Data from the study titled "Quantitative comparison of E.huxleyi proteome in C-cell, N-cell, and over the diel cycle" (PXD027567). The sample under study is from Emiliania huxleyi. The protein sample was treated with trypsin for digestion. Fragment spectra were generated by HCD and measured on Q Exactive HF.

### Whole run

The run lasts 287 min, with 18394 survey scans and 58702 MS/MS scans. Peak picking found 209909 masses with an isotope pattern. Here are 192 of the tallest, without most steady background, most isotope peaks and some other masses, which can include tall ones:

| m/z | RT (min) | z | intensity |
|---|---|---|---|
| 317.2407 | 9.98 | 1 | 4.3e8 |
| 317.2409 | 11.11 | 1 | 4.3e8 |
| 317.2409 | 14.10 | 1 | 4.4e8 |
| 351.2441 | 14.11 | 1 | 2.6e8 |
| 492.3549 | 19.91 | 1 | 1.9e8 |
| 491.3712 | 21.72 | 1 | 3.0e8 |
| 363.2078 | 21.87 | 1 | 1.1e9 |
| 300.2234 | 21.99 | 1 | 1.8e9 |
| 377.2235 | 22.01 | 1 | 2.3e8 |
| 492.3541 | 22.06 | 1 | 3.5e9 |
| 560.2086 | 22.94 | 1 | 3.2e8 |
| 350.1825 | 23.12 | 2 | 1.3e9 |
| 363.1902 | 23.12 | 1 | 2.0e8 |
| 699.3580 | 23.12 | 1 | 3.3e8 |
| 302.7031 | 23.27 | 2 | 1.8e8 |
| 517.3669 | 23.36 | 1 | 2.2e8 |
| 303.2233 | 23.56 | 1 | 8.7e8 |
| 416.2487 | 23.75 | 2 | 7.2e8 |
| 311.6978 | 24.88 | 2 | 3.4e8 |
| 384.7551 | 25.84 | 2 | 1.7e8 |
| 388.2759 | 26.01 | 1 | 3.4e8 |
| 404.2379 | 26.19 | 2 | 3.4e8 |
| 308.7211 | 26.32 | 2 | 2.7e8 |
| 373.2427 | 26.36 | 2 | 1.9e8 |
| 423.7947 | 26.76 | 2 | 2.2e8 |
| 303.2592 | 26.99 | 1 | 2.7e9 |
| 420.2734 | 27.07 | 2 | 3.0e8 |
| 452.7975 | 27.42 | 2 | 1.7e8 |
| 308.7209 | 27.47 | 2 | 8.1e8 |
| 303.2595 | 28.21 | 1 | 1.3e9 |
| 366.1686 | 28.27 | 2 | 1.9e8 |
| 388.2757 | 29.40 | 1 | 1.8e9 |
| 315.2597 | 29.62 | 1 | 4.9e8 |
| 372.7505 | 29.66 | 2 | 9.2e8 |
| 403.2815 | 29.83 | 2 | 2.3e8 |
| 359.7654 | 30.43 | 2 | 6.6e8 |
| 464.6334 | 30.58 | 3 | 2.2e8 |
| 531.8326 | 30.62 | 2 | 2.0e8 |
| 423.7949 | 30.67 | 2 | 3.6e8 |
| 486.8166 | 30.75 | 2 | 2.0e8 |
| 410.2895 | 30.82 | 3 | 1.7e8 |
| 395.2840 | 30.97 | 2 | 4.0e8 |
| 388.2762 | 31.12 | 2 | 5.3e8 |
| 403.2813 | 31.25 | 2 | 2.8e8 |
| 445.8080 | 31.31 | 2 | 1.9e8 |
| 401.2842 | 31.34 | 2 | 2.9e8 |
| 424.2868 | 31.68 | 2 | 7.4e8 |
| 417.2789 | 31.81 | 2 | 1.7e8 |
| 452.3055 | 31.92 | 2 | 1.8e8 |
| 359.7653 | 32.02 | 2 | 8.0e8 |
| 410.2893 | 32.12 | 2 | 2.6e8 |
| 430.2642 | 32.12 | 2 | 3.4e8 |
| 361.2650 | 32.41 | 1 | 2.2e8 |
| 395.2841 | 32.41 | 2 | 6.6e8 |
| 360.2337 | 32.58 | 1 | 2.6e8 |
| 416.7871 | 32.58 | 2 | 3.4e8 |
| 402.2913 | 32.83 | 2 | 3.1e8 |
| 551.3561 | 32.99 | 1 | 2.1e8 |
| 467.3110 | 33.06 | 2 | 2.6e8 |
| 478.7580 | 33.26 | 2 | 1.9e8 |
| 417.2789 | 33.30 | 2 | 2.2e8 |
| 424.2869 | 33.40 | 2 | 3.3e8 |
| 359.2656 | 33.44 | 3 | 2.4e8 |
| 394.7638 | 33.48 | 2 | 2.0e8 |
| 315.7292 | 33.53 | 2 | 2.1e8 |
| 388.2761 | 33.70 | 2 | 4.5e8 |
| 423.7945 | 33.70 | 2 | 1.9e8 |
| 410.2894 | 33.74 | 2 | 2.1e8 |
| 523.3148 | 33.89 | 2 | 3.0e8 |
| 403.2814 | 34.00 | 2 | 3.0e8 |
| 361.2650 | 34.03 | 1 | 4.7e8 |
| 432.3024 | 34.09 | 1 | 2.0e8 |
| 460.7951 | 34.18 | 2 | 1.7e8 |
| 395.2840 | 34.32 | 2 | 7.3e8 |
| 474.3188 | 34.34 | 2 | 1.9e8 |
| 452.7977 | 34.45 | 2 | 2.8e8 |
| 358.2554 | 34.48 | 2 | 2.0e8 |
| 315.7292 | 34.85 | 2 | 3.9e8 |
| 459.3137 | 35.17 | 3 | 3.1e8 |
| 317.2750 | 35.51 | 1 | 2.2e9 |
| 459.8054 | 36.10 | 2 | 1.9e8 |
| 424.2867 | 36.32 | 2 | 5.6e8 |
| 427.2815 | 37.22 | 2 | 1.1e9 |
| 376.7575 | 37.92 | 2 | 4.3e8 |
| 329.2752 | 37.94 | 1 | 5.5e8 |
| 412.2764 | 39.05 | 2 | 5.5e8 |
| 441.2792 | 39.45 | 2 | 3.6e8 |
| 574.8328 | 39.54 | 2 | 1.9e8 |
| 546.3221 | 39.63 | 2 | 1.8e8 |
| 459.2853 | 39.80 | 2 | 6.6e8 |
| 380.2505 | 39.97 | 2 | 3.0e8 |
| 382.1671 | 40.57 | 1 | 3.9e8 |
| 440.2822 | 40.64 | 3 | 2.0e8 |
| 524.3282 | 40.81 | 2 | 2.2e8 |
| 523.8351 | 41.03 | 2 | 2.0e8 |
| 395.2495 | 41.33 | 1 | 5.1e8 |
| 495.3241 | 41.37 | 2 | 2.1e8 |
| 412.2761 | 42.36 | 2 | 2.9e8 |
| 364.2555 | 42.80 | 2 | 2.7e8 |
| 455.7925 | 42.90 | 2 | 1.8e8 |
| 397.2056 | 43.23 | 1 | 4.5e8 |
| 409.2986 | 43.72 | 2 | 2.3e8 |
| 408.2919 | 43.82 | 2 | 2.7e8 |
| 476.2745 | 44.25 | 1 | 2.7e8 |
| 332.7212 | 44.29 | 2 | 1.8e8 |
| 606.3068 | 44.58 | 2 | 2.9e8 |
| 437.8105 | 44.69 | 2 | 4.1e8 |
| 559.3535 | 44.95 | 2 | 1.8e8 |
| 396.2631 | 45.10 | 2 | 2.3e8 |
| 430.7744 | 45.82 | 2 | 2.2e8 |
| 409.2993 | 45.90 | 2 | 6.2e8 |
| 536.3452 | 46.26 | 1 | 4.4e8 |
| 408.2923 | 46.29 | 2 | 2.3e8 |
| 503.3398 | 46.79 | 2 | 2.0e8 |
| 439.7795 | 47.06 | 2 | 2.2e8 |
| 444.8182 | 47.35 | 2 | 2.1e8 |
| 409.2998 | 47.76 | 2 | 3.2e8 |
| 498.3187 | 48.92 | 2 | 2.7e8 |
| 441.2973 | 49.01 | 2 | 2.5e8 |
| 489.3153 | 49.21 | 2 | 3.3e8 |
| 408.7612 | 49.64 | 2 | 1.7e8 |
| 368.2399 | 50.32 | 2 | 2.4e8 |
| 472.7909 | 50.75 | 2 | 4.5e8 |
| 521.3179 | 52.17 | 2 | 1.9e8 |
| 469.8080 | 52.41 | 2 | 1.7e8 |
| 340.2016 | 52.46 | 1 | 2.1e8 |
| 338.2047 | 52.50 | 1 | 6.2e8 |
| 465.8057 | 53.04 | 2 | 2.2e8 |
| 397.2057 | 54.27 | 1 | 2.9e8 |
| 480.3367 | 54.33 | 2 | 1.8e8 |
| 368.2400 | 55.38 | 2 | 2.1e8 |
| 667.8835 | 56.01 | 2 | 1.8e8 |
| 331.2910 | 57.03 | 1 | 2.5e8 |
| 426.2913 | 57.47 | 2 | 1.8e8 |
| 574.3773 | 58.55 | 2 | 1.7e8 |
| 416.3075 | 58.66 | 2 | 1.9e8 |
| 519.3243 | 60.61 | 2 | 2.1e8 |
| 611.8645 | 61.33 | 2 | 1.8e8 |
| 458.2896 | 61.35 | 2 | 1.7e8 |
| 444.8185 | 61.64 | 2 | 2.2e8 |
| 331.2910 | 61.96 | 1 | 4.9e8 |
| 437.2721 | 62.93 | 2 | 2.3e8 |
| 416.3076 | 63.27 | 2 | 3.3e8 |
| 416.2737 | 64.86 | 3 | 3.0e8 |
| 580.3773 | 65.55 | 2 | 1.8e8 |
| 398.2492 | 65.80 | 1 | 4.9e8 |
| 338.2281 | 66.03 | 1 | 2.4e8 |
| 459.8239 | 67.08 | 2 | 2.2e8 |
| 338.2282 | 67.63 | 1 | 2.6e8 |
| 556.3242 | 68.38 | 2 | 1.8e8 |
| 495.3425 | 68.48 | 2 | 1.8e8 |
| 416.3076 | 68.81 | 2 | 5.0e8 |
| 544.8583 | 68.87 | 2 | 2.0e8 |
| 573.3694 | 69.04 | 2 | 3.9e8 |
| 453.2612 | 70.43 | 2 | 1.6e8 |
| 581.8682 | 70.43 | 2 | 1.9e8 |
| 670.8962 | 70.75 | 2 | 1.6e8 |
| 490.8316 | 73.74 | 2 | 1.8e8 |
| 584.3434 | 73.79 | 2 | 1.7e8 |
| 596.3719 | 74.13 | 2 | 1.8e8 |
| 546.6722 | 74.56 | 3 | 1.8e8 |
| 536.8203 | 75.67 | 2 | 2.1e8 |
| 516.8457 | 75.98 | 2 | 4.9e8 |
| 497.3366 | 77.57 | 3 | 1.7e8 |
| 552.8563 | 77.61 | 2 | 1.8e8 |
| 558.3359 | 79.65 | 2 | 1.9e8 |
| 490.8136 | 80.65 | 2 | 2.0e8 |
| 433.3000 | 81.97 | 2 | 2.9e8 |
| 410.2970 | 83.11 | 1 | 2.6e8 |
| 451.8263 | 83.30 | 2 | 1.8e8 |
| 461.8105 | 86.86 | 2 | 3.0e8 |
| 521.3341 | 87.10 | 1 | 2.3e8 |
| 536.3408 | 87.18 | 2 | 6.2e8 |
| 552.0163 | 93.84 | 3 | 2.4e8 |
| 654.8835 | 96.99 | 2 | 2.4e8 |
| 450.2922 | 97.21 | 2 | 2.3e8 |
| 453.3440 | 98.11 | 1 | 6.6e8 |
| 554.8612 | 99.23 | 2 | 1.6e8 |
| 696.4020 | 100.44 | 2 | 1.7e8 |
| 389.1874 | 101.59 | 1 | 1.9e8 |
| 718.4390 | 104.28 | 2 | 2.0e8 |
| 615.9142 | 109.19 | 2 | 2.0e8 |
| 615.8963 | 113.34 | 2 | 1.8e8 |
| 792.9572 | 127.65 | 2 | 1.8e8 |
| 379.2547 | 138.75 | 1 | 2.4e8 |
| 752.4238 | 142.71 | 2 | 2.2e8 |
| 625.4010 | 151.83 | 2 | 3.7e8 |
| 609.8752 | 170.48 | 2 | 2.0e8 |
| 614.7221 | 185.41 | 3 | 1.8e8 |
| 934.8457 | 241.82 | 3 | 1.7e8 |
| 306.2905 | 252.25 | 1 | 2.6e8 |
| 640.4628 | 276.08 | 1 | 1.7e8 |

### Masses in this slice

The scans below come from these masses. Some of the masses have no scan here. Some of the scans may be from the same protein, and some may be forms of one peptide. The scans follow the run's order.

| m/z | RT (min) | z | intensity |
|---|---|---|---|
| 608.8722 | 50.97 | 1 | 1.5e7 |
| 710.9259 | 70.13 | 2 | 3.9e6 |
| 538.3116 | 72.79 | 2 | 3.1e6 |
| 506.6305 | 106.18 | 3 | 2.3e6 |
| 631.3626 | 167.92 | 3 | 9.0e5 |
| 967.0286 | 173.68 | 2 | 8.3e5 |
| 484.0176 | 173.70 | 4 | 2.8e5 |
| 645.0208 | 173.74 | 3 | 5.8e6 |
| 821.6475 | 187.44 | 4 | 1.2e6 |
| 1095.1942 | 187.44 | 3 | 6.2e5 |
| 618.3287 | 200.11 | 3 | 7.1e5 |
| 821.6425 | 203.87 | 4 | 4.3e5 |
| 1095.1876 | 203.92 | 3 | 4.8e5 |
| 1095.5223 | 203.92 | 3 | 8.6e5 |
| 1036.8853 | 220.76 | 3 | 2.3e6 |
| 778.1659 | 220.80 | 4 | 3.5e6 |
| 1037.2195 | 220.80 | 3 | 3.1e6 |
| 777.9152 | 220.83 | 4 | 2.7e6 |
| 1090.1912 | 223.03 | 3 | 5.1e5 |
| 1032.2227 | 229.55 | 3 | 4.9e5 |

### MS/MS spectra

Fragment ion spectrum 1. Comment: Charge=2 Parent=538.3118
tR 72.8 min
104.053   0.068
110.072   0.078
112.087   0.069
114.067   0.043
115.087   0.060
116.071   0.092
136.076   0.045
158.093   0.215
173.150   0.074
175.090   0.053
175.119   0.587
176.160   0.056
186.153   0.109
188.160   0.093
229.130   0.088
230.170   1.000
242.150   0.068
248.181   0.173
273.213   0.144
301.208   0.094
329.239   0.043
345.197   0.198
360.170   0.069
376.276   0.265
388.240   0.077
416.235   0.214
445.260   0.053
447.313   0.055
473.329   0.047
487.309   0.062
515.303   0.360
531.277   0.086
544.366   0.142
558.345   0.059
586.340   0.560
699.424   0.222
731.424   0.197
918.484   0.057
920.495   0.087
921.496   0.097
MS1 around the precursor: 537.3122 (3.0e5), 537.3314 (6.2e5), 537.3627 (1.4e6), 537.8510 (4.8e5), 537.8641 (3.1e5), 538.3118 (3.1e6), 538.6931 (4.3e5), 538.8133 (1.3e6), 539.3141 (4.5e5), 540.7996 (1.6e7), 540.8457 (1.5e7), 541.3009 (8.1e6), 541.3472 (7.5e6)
Ranking: {"[+229.1629]-DAVAIMAR": "99%"}
Peak labels:
- 230.170: intact tag
- 175.119: y1
- 586.340: b4
- 515.303: b3
- 699.424: b5
- 158.093: y1-NH3
- 416.235: b2
- 345.197: b1
- 731.424: y7
- 229.130: y2-NH3
- 388.240: a2
- 112.087: immonium R-NH3
- 360.170: y3-NH3
- 104.053: immonium M
- 242.150: internal AVA
- 487.309: a3
- 558.345: a4

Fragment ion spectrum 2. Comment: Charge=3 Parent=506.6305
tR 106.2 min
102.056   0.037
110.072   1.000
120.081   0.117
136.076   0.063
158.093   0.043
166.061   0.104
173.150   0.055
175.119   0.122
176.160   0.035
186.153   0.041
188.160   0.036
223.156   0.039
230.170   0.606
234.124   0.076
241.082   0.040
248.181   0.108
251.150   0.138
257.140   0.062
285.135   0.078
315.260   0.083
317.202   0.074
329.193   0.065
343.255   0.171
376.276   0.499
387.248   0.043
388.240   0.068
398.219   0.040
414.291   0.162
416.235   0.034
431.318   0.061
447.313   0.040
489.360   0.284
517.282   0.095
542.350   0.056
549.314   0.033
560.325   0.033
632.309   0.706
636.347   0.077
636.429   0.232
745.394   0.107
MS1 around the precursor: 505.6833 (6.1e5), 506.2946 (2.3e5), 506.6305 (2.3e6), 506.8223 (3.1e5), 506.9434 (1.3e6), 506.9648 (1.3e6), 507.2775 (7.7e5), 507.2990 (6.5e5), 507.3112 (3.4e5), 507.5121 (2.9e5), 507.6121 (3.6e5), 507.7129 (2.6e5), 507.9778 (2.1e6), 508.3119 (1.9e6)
Ranking: {"[+229.1629]-SAEDIHFIK[+229.1629]": "99%"}
Peak labels:
- 110.072: immonium H
- 632.309: b4
- 230.170: intact tag
- 376.276: y1
- 489.360: y2
- 636.429: y3
- 251.150: internal IH
- 120.081: immonium F
- 745.394: b5
- 517.282: b3
- 285.135: internal HF
- 317.202: b1
- 388.240: b2
- 257.140: internal HF-CO
- 387.248: y4 2+
- 398.219: internal IHF
- 223.156: internal IH-CO
- 102.056: immonium E

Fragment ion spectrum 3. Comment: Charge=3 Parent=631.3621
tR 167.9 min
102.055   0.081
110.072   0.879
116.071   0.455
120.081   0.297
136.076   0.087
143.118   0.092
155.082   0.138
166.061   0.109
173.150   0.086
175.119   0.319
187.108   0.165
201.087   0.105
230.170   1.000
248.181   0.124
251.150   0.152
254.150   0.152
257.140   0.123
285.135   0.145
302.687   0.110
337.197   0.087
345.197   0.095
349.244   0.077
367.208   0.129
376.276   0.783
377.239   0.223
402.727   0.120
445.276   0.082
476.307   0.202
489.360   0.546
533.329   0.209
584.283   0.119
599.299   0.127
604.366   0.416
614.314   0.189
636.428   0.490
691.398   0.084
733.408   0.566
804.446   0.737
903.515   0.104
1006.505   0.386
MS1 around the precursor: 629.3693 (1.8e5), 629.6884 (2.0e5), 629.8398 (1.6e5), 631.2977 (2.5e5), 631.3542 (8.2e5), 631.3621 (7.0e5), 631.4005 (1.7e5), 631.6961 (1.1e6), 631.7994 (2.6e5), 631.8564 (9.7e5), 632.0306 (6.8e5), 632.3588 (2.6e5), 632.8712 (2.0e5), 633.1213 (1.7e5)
Against scan 2, the neutral mass is about 374.19 Da heavier. Shared peaks include that scan's y1, y2 and y3. Shifted by that mass: that scan's b1 to 691.398 (b4 here), b4 to 1006.505 (b7 here).
Ranking: {"[+229.1629]-FVQSAEDIHFIK[+229.1629]": "99%"}
Peak labels:
- 230.170: intact tag
- 110.072: immonium H
- 376.276: y1
- 489.360: y2
- 636.428: y3
- 604.366: b3
- 1006.505: b7
- 120.081: immonium F
- 377.239: b1
- 476.307: b2
- 251.150: internal IH
- 285.135: internal HF
- 257.140: internal HF-CO
- 201.087: internal AE
- 691.398: b4
- 102.055: immonium E
- 349.244: a1

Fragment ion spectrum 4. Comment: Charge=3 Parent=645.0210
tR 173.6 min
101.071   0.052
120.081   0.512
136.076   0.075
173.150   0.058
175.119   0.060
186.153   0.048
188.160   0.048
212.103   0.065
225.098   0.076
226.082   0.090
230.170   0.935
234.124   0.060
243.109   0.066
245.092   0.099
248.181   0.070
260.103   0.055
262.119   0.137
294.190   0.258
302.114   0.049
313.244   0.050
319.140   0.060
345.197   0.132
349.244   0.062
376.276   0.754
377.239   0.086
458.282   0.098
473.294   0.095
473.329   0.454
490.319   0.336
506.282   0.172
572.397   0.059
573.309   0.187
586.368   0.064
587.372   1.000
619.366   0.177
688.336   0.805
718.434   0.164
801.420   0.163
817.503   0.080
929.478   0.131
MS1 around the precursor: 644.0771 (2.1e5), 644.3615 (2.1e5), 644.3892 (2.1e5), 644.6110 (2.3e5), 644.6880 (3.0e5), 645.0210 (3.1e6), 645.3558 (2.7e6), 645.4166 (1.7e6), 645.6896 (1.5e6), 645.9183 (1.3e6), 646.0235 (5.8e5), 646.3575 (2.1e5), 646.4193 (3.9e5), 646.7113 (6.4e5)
Ranking: {"[+229.1629]-DIDDLQNFGVPNK[+229.1629]": "99%"}
Peak labels:
- 587.372: y3
- 230.170: intact tag
- 688.336: b4
- 376.276: y1
- 120.081: immonium F
- 490.319: y2
- 294.190: y3 2+
- 573.309: b3
- 801.420: b5
- 262.119: internal NF
- 345.197: b1
- 929.478: b6
- 458.282: b2
- 473.294: y2-NH3
- 243.109: internal QN
- 212.103: internal PN
- 319.140: internal NFG
- 234.124: internal NF-CO
- 101.071: immonium Q
Probably mixed in: [+229.1629]-FELVVPK[+229.1629], charge 2, m/z 645.42; its peaks: y2 473.329, b2 506.282, y3 572.397, b3 619.366, b4 718.434, b5 817.503

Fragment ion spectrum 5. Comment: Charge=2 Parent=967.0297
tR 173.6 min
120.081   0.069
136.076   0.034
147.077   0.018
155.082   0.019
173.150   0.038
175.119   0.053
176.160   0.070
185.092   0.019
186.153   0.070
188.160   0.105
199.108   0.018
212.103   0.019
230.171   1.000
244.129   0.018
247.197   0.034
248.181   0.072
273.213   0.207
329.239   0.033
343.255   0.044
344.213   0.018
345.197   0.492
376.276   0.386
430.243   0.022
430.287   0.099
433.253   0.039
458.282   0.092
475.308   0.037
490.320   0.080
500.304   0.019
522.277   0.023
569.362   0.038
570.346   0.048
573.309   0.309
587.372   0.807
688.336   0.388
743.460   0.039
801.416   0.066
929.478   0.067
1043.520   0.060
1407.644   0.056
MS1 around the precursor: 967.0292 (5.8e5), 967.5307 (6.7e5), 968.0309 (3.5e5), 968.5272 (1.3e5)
The same neutral mass as scan 4, in a different charge state and at about the same time. The peaks in common include that scan's b2, b3, b4, b5, b6, y1, y2 and y3.
Ranking: {"[+229.1629]-DIDDLQNFGVPNK[+229.1629]": "99%"}
Peak labels:
- 230.171: intact tag
- 587.372: y3
- 345.197: b1
- 688.336: b4
- 376.276: y1
- 573.309: b3
- 430.287: a2
- 458.282: b2
- 490.320: y2
- 120.081: immonium F
- 929.478: b6
- 801.416: b5
- 1043.520: b7
- 570.346: y3-NH3
- 743.460: y5
- 569.362: y3-H2O
- 212.103: internal PN

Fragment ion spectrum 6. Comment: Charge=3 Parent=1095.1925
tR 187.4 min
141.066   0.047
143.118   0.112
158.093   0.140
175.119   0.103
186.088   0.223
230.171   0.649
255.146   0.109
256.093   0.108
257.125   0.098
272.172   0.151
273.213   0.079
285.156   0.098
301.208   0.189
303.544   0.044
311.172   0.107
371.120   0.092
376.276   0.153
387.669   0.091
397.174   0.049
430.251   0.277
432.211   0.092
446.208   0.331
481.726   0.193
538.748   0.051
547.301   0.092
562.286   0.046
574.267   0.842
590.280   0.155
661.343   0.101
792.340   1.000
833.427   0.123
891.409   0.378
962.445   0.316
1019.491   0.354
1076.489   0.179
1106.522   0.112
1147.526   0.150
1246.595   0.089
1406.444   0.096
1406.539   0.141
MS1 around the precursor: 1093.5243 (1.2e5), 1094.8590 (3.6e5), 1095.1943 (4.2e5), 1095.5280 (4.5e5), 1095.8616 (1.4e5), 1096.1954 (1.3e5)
Ranking: {"[+229.1629]-AEC[+57.0215]SDVANAVLDGTDAVM[+15.9949]LSGETANGAFPR": "99%"}
Peak labels:
- 792.340: b5
- 230.171: intact tag
- 891.409: b6
- 1019.491: y10
- 962.445: b7
- 430.251: b2
- 186.088: internal AN
- 301.208: b1
- 1076.489: b8
- 590.280: b3
- 272.172: y2
- 1147.526: b9
- 158.093: y1-NH3
- 833.427: y8
- 1106.522: y11
- 255.146: y2-NH3
- 175.119: y1
- 661.343: y6
- 285.156: internal VAN
- 257.125: internal ANA
- 547.301: y5
- 1246.595: b10
- 273.213: a1
- 562.286: a3

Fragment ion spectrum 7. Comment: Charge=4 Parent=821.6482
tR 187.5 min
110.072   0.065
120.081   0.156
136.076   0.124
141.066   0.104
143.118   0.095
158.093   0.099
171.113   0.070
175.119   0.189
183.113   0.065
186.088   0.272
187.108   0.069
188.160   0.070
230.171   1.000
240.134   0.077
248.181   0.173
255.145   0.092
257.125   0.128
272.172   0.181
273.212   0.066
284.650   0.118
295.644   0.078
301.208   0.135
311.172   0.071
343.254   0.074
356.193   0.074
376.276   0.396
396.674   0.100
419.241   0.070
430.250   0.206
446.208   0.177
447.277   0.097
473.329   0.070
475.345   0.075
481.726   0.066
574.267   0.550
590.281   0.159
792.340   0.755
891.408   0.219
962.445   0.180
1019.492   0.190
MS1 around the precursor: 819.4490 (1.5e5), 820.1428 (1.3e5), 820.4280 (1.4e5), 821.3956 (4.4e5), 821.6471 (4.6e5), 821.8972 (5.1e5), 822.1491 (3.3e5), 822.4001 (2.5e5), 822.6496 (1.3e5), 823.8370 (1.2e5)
The same neutral mass as scan 6, at another charge and at about the same time. The peaks in common include scan 6's b2, b3, b5, b6, b7, y1, y2 and y10.
Ranking: {"[+229.1629]-AEC[+57.0215]SDVANAVLDGTDAVM[+15.9949]LSGETANGAFPR": "90%"}
Peak labels:
- 230.171: intact tag
- 792.340: b5
- 891.408: b6
- 430.250: b2
- 1019.492: y10
- 175.119: y1
- 272.172: y2
- 962.445: b7
- 590.281: b3
- 120.081: immonium F
- 301.208: b1
- 257.125: internal ANA
- 158.093: y1-NH3
- 255.145: y2-NH3
- 356.193: internal VANA
- 419.241: y3
- 273.212: a1

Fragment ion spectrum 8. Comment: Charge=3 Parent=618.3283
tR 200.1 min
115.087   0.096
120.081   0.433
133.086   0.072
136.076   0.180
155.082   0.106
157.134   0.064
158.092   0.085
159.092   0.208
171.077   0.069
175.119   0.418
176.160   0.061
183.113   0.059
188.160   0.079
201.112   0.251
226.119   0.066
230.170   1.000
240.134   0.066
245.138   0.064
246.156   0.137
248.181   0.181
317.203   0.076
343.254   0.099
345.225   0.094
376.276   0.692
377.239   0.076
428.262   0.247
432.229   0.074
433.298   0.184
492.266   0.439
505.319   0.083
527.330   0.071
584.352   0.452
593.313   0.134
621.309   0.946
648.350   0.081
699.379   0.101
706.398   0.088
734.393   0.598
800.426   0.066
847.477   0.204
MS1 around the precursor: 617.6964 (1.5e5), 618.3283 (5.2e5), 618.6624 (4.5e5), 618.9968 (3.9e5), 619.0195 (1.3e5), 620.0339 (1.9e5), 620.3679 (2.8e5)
Ranking: {"[+229.1629]-FDEILAATDGVM[+15.9949]VAR": "98%"}
Peak labels:
- 230.170: intact tag
- 621.309: b3
- 734.393: b4
- 584.352: y6-CH4SO
- 492.266: b2
- 120.081: immonium F
- 175.119: y1
- 428.262: y4-CH4SO
- 847.477: b5
- 246.156: y2
- 593.313: a3
- 699.379: y7-CH4SO
- 345.225: y3
- 706.398: a4
- 158.092: y1-NH3
- 648.350: y6
- 377.239: b1
- 527.330: y5-CH4SO
- 800.426: y8-CH4SO

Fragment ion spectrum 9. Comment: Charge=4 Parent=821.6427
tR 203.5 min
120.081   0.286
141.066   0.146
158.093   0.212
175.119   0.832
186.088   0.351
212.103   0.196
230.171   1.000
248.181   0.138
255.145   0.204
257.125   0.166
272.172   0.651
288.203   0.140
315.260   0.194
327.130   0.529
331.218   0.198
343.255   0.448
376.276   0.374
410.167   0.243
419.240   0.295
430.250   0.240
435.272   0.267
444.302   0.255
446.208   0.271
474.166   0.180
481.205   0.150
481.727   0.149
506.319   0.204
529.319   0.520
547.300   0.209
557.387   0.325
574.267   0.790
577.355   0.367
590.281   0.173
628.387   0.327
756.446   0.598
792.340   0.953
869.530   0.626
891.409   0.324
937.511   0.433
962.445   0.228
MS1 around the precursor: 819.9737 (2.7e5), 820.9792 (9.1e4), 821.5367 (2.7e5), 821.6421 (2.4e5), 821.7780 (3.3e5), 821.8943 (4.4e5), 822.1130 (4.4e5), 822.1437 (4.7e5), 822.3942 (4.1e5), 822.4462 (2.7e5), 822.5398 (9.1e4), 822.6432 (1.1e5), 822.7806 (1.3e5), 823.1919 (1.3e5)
Same neutral mass as scan 6, at another charge, but 16 min later. Shared peaks include scan 6's b2, b3, b5, b6, b7, y1, y2 and y5.
Ranking: {"[+229.1629]-AEC[+57.0215]SDVANAVLDGTDAVM[+15.9949]LSGETANGAFPR": "90%"}
Peak labels:
- 230.171: intact tag
- 792.340: b5
- 175.119: y1
- 272.172: y2
- 891.409: b6
- 419.240: y3
- 120.081: immonium F
- 430.250: b2
- 962.445: b7
- 158.093: y1-NH3
- 547.300: y5
- 255.145: y2-NH3
- 590.281: b3
- 257.125: internal ANA

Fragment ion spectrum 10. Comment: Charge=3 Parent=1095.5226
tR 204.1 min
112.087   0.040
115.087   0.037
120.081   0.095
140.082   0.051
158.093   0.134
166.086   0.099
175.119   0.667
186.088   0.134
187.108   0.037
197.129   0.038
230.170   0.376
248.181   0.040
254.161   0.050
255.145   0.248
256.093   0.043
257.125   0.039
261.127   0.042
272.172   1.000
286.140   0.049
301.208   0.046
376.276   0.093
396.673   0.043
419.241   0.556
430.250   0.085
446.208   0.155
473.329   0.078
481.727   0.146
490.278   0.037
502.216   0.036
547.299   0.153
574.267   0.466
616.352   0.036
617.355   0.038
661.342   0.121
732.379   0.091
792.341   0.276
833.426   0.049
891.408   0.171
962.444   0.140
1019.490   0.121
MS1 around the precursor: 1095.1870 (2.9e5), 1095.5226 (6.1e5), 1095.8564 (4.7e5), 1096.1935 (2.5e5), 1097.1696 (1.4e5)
Ranking: {"[+229.1629]-AEC[+57.0215]SDVANAVLDGTDAVM[+15.9949]LSGETANGAFPR selected as M+1": "90%"}
Peak labels:
- 272.172: y2
- 175.119: y1
- 419.241: y3
- 230.170: intact tag
- 792.341: b5
- 255.145: y2-NH3
- 891.408: b6
- 547.299: y5
- 962.444: b7
- 186.088: internal AN
- 158.093: y1-NH3
- 661.342: y6
- 1019.490: y10
- 120.081: immonium F
- 732.379: y7
- 430.250: b2
- 254.161: y2-H2O
- 286.140: internal DVA
- 833.426: y8
- 301.208: b1
- 261.127: internal M[+15.9949]L
- 112.087: immonium R-NH3
- 257.125: internal ANA
- 490.278: y4

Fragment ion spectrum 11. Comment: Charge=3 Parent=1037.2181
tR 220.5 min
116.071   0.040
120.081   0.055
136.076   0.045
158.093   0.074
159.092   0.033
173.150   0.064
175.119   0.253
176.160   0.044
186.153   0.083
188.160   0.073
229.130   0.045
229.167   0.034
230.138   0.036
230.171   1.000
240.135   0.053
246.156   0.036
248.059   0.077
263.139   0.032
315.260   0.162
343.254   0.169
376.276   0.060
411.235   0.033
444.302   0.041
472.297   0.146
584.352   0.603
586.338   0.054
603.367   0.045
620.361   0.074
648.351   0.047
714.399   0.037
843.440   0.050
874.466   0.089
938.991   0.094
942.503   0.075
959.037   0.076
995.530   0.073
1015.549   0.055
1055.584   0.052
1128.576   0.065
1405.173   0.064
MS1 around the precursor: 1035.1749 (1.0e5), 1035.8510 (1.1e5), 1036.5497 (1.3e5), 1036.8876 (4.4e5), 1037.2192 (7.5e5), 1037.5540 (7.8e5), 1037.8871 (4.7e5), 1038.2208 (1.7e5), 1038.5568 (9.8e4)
Ranking: {"[+229.1629]-IENQEGLDK[+229.1629]FDEILAATDGVM[+15.9949]VAR selected as M+1": "99%"}
Peak labels:
- 230.171: intact tag
- 584.352: y6-CH4SO
- 175.119: y1
- 343.254: b1
- 315.260: a1
- 472.297: b2
- 938.991: b12 2+
- 874.466: b11 2+
- 942.503: y10-CH4SO
- 158.093: y1-NH3
- 620.361: internal DK[+229.1629]F
- 995.530: b13 2+
- 1128.576: b8
- 120.081: immonium F
- 1015.549: prec-CH4SO 3+
- 586.338: b3
- 1055.584: y11-CH4SO
- 843.440: b5
- 648.351: y6
- 229.130: y2-NH3
- 444.302: a2
- 714.399: b4
- 246.156: y2

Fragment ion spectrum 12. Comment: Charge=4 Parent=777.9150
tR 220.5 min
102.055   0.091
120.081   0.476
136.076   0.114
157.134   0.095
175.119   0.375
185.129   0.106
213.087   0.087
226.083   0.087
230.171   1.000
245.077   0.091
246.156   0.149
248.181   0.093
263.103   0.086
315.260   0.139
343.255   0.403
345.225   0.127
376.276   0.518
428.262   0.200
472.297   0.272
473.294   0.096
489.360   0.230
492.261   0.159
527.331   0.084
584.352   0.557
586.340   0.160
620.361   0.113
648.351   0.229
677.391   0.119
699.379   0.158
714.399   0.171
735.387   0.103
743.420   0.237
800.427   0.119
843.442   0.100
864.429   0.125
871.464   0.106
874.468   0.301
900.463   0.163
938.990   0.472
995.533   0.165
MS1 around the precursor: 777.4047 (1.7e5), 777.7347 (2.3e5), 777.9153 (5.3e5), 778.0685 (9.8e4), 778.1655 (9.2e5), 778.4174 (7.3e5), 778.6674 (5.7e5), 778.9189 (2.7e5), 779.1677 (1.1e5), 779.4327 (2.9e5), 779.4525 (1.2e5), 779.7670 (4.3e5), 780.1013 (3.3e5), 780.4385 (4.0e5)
Relative to scan 8, the neutral mass is about 1255.67 Da heavier. Recurring here: that scan's y1, y2, y3 and y6.
Ranking: {"[+229.1629]-IENQEGLDK[+229.1629]FDEILAATDGVM[+15.9949]VAR": "99%"}
Peak labels:
- 230.171: intact tag
- 584.352: y6-CH4SO
- 120.081: immonium F
- 938.990: b12 2+
- 343.255: b1
- 175.119: y1
- 874.468: b11 2+
- 472.297: b2
- 743.420: b9 2+
- 648.351: y6
- 428.262: y4-CH4SO
- 714.399: b4
- 995.533: b13 2+
- 900.463: b6
- 586.340: b3
- 492.261: y4
- 699.379: y7-CH4SO
- 246.156: y2
- 315.260: a1
- 345.225: y3
- 864.429: y8
- 800.427: y8-CH4SO
- 620.361: internal DK[+229.1629]F
- 185.129: internal LA
- 871.464: y9-CH4SO
- 735.387: internal DK[+229.1629]FD
- 843.442: b5
- 473.294: internal DK[+229.1629]
- 157.134: internal LA-CO
- 102.055: immonium E
- 245.077: internal DE
- 263.103: internal FD
- 527.331: y5-CH4SO

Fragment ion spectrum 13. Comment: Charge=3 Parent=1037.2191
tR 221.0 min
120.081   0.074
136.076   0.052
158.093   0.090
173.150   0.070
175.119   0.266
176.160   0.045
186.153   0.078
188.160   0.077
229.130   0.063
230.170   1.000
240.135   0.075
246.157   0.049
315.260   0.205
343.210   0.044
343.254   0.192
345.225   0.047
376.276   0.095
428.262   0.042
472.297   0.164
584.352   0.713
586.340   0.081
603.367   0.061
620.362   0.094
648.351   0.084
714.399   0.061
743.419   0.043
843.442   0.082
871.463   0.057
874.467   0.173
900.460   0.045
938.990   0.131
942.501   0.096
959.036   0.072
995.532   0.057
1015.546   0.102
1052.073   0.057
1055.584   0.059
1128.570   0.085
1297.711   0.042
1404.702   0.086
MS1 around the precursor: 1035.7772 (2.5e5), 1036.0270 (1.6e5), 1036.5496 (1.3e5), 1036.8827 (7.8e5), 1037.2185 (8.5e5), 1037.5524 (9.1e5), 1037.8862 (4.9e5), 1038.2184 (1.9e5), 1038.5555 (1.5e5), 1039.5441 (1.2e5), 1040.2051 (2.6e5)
Ranking: {"[+229.1629]-IENQEGLDK[+229.1629]FDEILAATDGVM[+15.9949]VAR selected as M+1": "99%"}
Peak labels:
- 230.170: intact tag
- 584.352: y6-CH4SO
- 175.119: y1
- 315.260: a1
- 343.254: b1
- 874.467: b11 2+
- 472.297: b2
- 938.990: b12 2+
- 1015.546: prec-CH4SO 3+
- 942.501: y10-CH4SO
- 620.362: internal DK[+229.1629]F
- 158.093: y1-NH3
- 1128.570: b8
- 648.351: y6
- 843.442: b5
- 586.340: b3
- 120.081: immonium F
- 229.130: y2-NH3
- 714.399: b4
- 1055.584: y11-CH4SO
- 995.532: b13 2+
- 1052.073: b14 2+
- 871.463: y9-CH4SO
- 246.157: y2
- 345.225: y3
- 900.460: b6
- 743.419: b9 2+
- 1297.711: y13-CH4SO
- 428.262: y4-CH4SO

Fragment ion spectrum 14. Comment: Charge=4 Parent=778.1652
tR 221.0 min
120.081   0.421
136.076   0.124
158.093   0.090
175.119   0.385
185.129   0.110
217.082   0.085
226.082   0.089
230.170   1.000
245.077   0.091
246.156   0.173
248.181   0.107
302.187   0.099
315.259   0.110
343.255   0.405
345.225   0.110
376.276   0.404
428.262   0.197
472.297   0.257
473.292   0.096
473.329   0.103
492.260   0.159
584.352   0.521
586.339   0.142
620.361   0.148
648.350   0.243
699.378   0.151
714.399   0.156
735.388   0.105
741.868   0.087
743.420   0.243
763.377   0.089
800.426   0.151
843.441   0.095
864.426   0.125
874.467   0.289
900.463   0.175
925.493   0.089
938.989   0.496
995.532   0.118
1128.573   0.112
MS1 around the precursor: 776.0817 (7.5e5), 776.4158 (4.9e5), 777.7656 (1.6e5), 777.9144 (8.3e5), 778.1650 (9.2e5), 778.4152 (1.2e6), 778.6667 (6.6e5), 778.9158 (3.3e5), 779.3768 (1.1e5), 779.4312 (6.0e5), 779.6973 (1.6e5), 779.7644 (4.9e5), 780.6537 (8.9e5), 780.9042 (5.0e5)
Ranking: {"[+229.1629]-IENQEGLDK[+229.1629]FDEILAATDGVM[+15.9949]VAR selected as M+1": "99%"}
Peak labels:
- 230.170: intact tag
- 584.352: y6-CH4SO
- 938.989: b12 2+
- 120.081: immonium F
- 343.255: b1
- 175.119: y1
- 874.467: b11 2+
- 472.297: b2
- 743.420: b9 2+
- 648.350: y6
- 428.262: y4-CH4SO
- 900.463: b6
- 246.156: y2
- 492.260: y4
- 714.399: b4
- 800.426: y8-CH4SO
- 699.378: y7-CH4SO
- 620.361: internal DK[+229.1629]F
- 586.339: b3
- 864.426: y8
- 995.532: b13 2+
- 1128.573: b8
- 345.225: y3
- 185.129: internal LA
- 315.259: a1
- 735.388: internal DK[+229.1629]FD
- 473.292: internal DK[+229.1629]
- 843.441: b5
- 245.077: internal DE
- 158.093: y1-NH3
- 763.377: y7
- 217.082: internal TD

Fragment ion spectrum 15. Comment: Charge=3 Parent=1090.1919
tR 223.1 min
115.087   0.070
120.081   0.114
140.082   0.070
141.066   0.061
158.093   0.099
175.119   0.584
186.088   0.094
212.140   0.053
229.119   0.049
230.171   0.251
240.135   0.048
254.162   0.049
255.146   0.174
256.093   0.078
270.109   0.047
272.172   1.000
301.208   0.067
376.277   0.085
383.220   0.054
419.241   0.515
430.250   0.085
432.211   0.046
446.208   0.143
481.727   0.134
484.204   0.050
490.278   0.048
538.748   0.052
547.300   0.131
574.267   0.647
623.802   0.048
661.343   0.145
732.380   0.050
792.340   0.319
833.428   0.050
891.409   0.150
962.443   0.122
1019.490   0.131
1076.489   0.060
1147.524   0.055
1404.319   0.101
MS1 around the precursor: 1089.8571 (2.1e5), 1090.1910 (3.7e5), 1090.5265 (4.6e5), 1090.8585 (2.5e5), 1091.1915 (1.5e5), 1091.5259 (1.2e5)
Ranking: {"[+229.1629]-AEC[+57.0215]SDVANAVLDGTDAVMLSGETANGAFPR selected as M+1": "99%"}
Peak labels:
- 272.172: y2
- 175.119: y1
- 419.241: y3
- 792.340: b5
- 230.171: intact tag
- 255.146: y2-NH3
- 891.409: b6
- 661.343: y6
- 1019.490: y10
- 547.300: y5
- 962.443: b7
- 120.081: immonium F
- 158.093: y1-NH3
- 186.088: internal AN
- 430.250: b2
- 301.208: b1
- 1076.489: b8
- 1147.524: b9
- 732.380: y7
- 833.428: y8
- 229.119: internal LD
- 254.162: y2-H2O
- 490.278: y4

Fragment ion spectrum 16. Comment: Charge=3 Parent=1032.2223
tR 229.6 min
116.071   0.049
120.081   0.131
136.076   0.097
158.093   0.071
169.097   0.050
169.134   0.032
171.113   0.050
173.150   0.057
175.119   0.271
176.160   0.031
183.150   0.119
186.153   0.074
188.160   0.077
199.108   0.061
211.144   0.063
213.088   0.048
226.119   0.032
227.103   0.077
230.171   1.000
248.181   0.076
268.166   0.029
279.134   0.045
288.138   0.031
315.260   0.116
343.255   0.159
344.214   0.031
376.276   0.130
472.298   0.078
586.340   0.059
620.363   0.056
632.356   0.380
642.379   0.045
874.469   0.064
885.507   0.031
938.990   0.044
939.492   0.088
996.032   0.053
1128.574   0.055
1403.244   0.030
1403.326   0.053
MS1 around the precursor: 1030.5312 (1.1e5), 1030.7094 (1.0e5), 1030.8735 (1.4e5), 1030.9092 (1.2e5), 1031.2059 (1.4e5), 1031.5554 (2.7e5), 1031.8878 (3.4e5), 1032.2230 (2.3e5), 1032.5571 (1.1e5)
Ranking: {"[+229.1629]-IENQEGLDK[+229.1629]FDEILAATDGVMVAR selected as M+2": "90%"}
Peak labels:
- 230.171: intact tag
- 632.356: y6
- 175.119: y1
- 343.255: b1
- 120.081: immonium F
- 315.260: a1
- 939.492: b12 2+ isotope
- 472.298: b2
- 158.093: y1-NH3
- 874.469: b11 2+
- 586.340: b3
- 620.363: internal DK[+229.1629]F
- 1128.574: b8
- 938.990: b12 2+
- 288.138: internal GVM

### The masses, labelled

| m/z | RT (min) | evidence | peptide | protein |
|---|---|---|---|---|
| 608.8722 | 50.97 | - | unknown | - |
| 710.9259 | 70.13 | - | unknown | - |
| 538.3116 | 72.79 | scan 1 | [+229.1629]-DAVAIMAR | Pyruvate kinase (A0A7S3X5L6) |
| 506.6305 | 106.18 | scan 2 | [+229.1629]-SAEDIHFIK[+229.1629] | Pyruvate kinase (A0A7S3X5L6) |
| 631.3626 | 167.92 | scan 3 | [+229.1629]-FVQSAEDIHFIK[+229.1629] | Pyruvate kinase (A0A7S3X5L6) |
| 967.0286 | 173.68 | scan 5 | [+229.1629]-DIDDLQNFGVPNK[+229.1629] | Pyruvate kinase (A0A7S3X5L6) |
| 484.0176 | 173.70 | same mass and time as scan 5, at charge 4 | [+229.1629]-DIDDLQNFGVPNK[+229.1629] | Pyruvate kinase (A0A7S3X5L6) |
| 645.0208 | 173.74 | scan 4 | [+229.1629]-DIDDLQNFGVPNK[+229.1629] | Pyruvate kinase (A0A7S3X5L6) |
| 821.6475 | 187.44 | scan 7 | [+229.1629]-AEC[+57.0215]SDVANAVLDGTDAVM[+15.9949]LSGETANGAFPR | Pyruvate kinase (A0A7S3X5L6) |
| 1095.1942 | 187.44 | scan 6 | [+229.1629]-AEC[+57.0215]SDVANAVLDGTDAVM[+15.9949]LSGETANGAFPR | Pyruvate kinase (A0A7S3X5L6) |
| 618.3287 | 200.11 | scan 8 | [+229.1629]-FDEILAATDGVM[+15.9949]VAR | Pyruvate kinase (A0A7S3X5L6) |
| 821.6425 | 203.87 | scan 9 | [+229.1629]-AEC[+57.0215]SDVANAVLDGTDAVM[+15.9949]LSGETANGAFPR | Pyruvate kinase (A0A7S3X5L6) |
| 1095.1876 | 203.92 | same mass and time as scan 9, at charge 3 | [+229.1629]-AEC[+57.0215]SDVANAVLDGTDAVM[+15.9949]LSGETANGAFPR | Pyruvate kinase (A0A7S3X5L6) |
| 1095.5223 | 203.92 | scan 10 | [+229.1629]-AEC[+57.0215]SDVANAVLDGTDAVM[+15.9949]LSGETANGAFPR selected as M+1 | Pyruvate kinase (A0A7S3X5L6) |
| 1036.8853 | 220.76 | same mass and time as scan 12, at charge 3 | [+229.1629]-IENQEGLDK[+229.1629]FDEILAATDGVM[+15.9949]VAR | Pyruvate kinase (A0A7S3X5L6) |
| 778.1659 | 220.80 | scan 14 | [+229.1629]-IENQEGLDK[+229.1629]FDEILAATDGVM[+15.9949]VAR selected as M+1 | Pyruvate kinase (A0A7S3X5L6) |
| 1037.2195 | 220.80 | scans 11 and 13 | [+229.1629]-IENQEGLDK[+229.1629]FDEILAATDGVM[+15.9949]VAR selected as M+1 | Pyruvate kinase (A0A7S3X5L6) |
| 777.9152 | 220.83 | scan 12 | [+229.1629]-IENQEGLDK[+229.1629]FDEILAATDGVM[+15.9949]VAR | Pyruvate kinase (A0A7S3X5L6) |
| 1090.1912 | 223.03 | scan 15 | [+229.1629]-AEC[+57.0215]SDVANAVLDGTDAVMLSGETANGAFPR selected as M+1 | Pyruvate kinase (A0A7S3X5L6) |
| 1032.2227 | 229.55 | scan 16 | [+229.1629]-IENQEGLDK[+229.1629]FDEILAATDGVMVAR selected as M+2 | Pyruvate kinase (A0A7S3X5L6) |

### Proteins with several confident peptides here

- Scans 1, 2, 3, 4, 5, 6, 7, 8, 9, 10, 11, 12, 13, 14, 15 and 16: 7 peptides of Pyruvate kinase (EHUX00137_LOCUS46389, A0A7S3X5L6). These scans cover residues 194-206, 214-225, 245-268 and 317-354 of its 514 residues.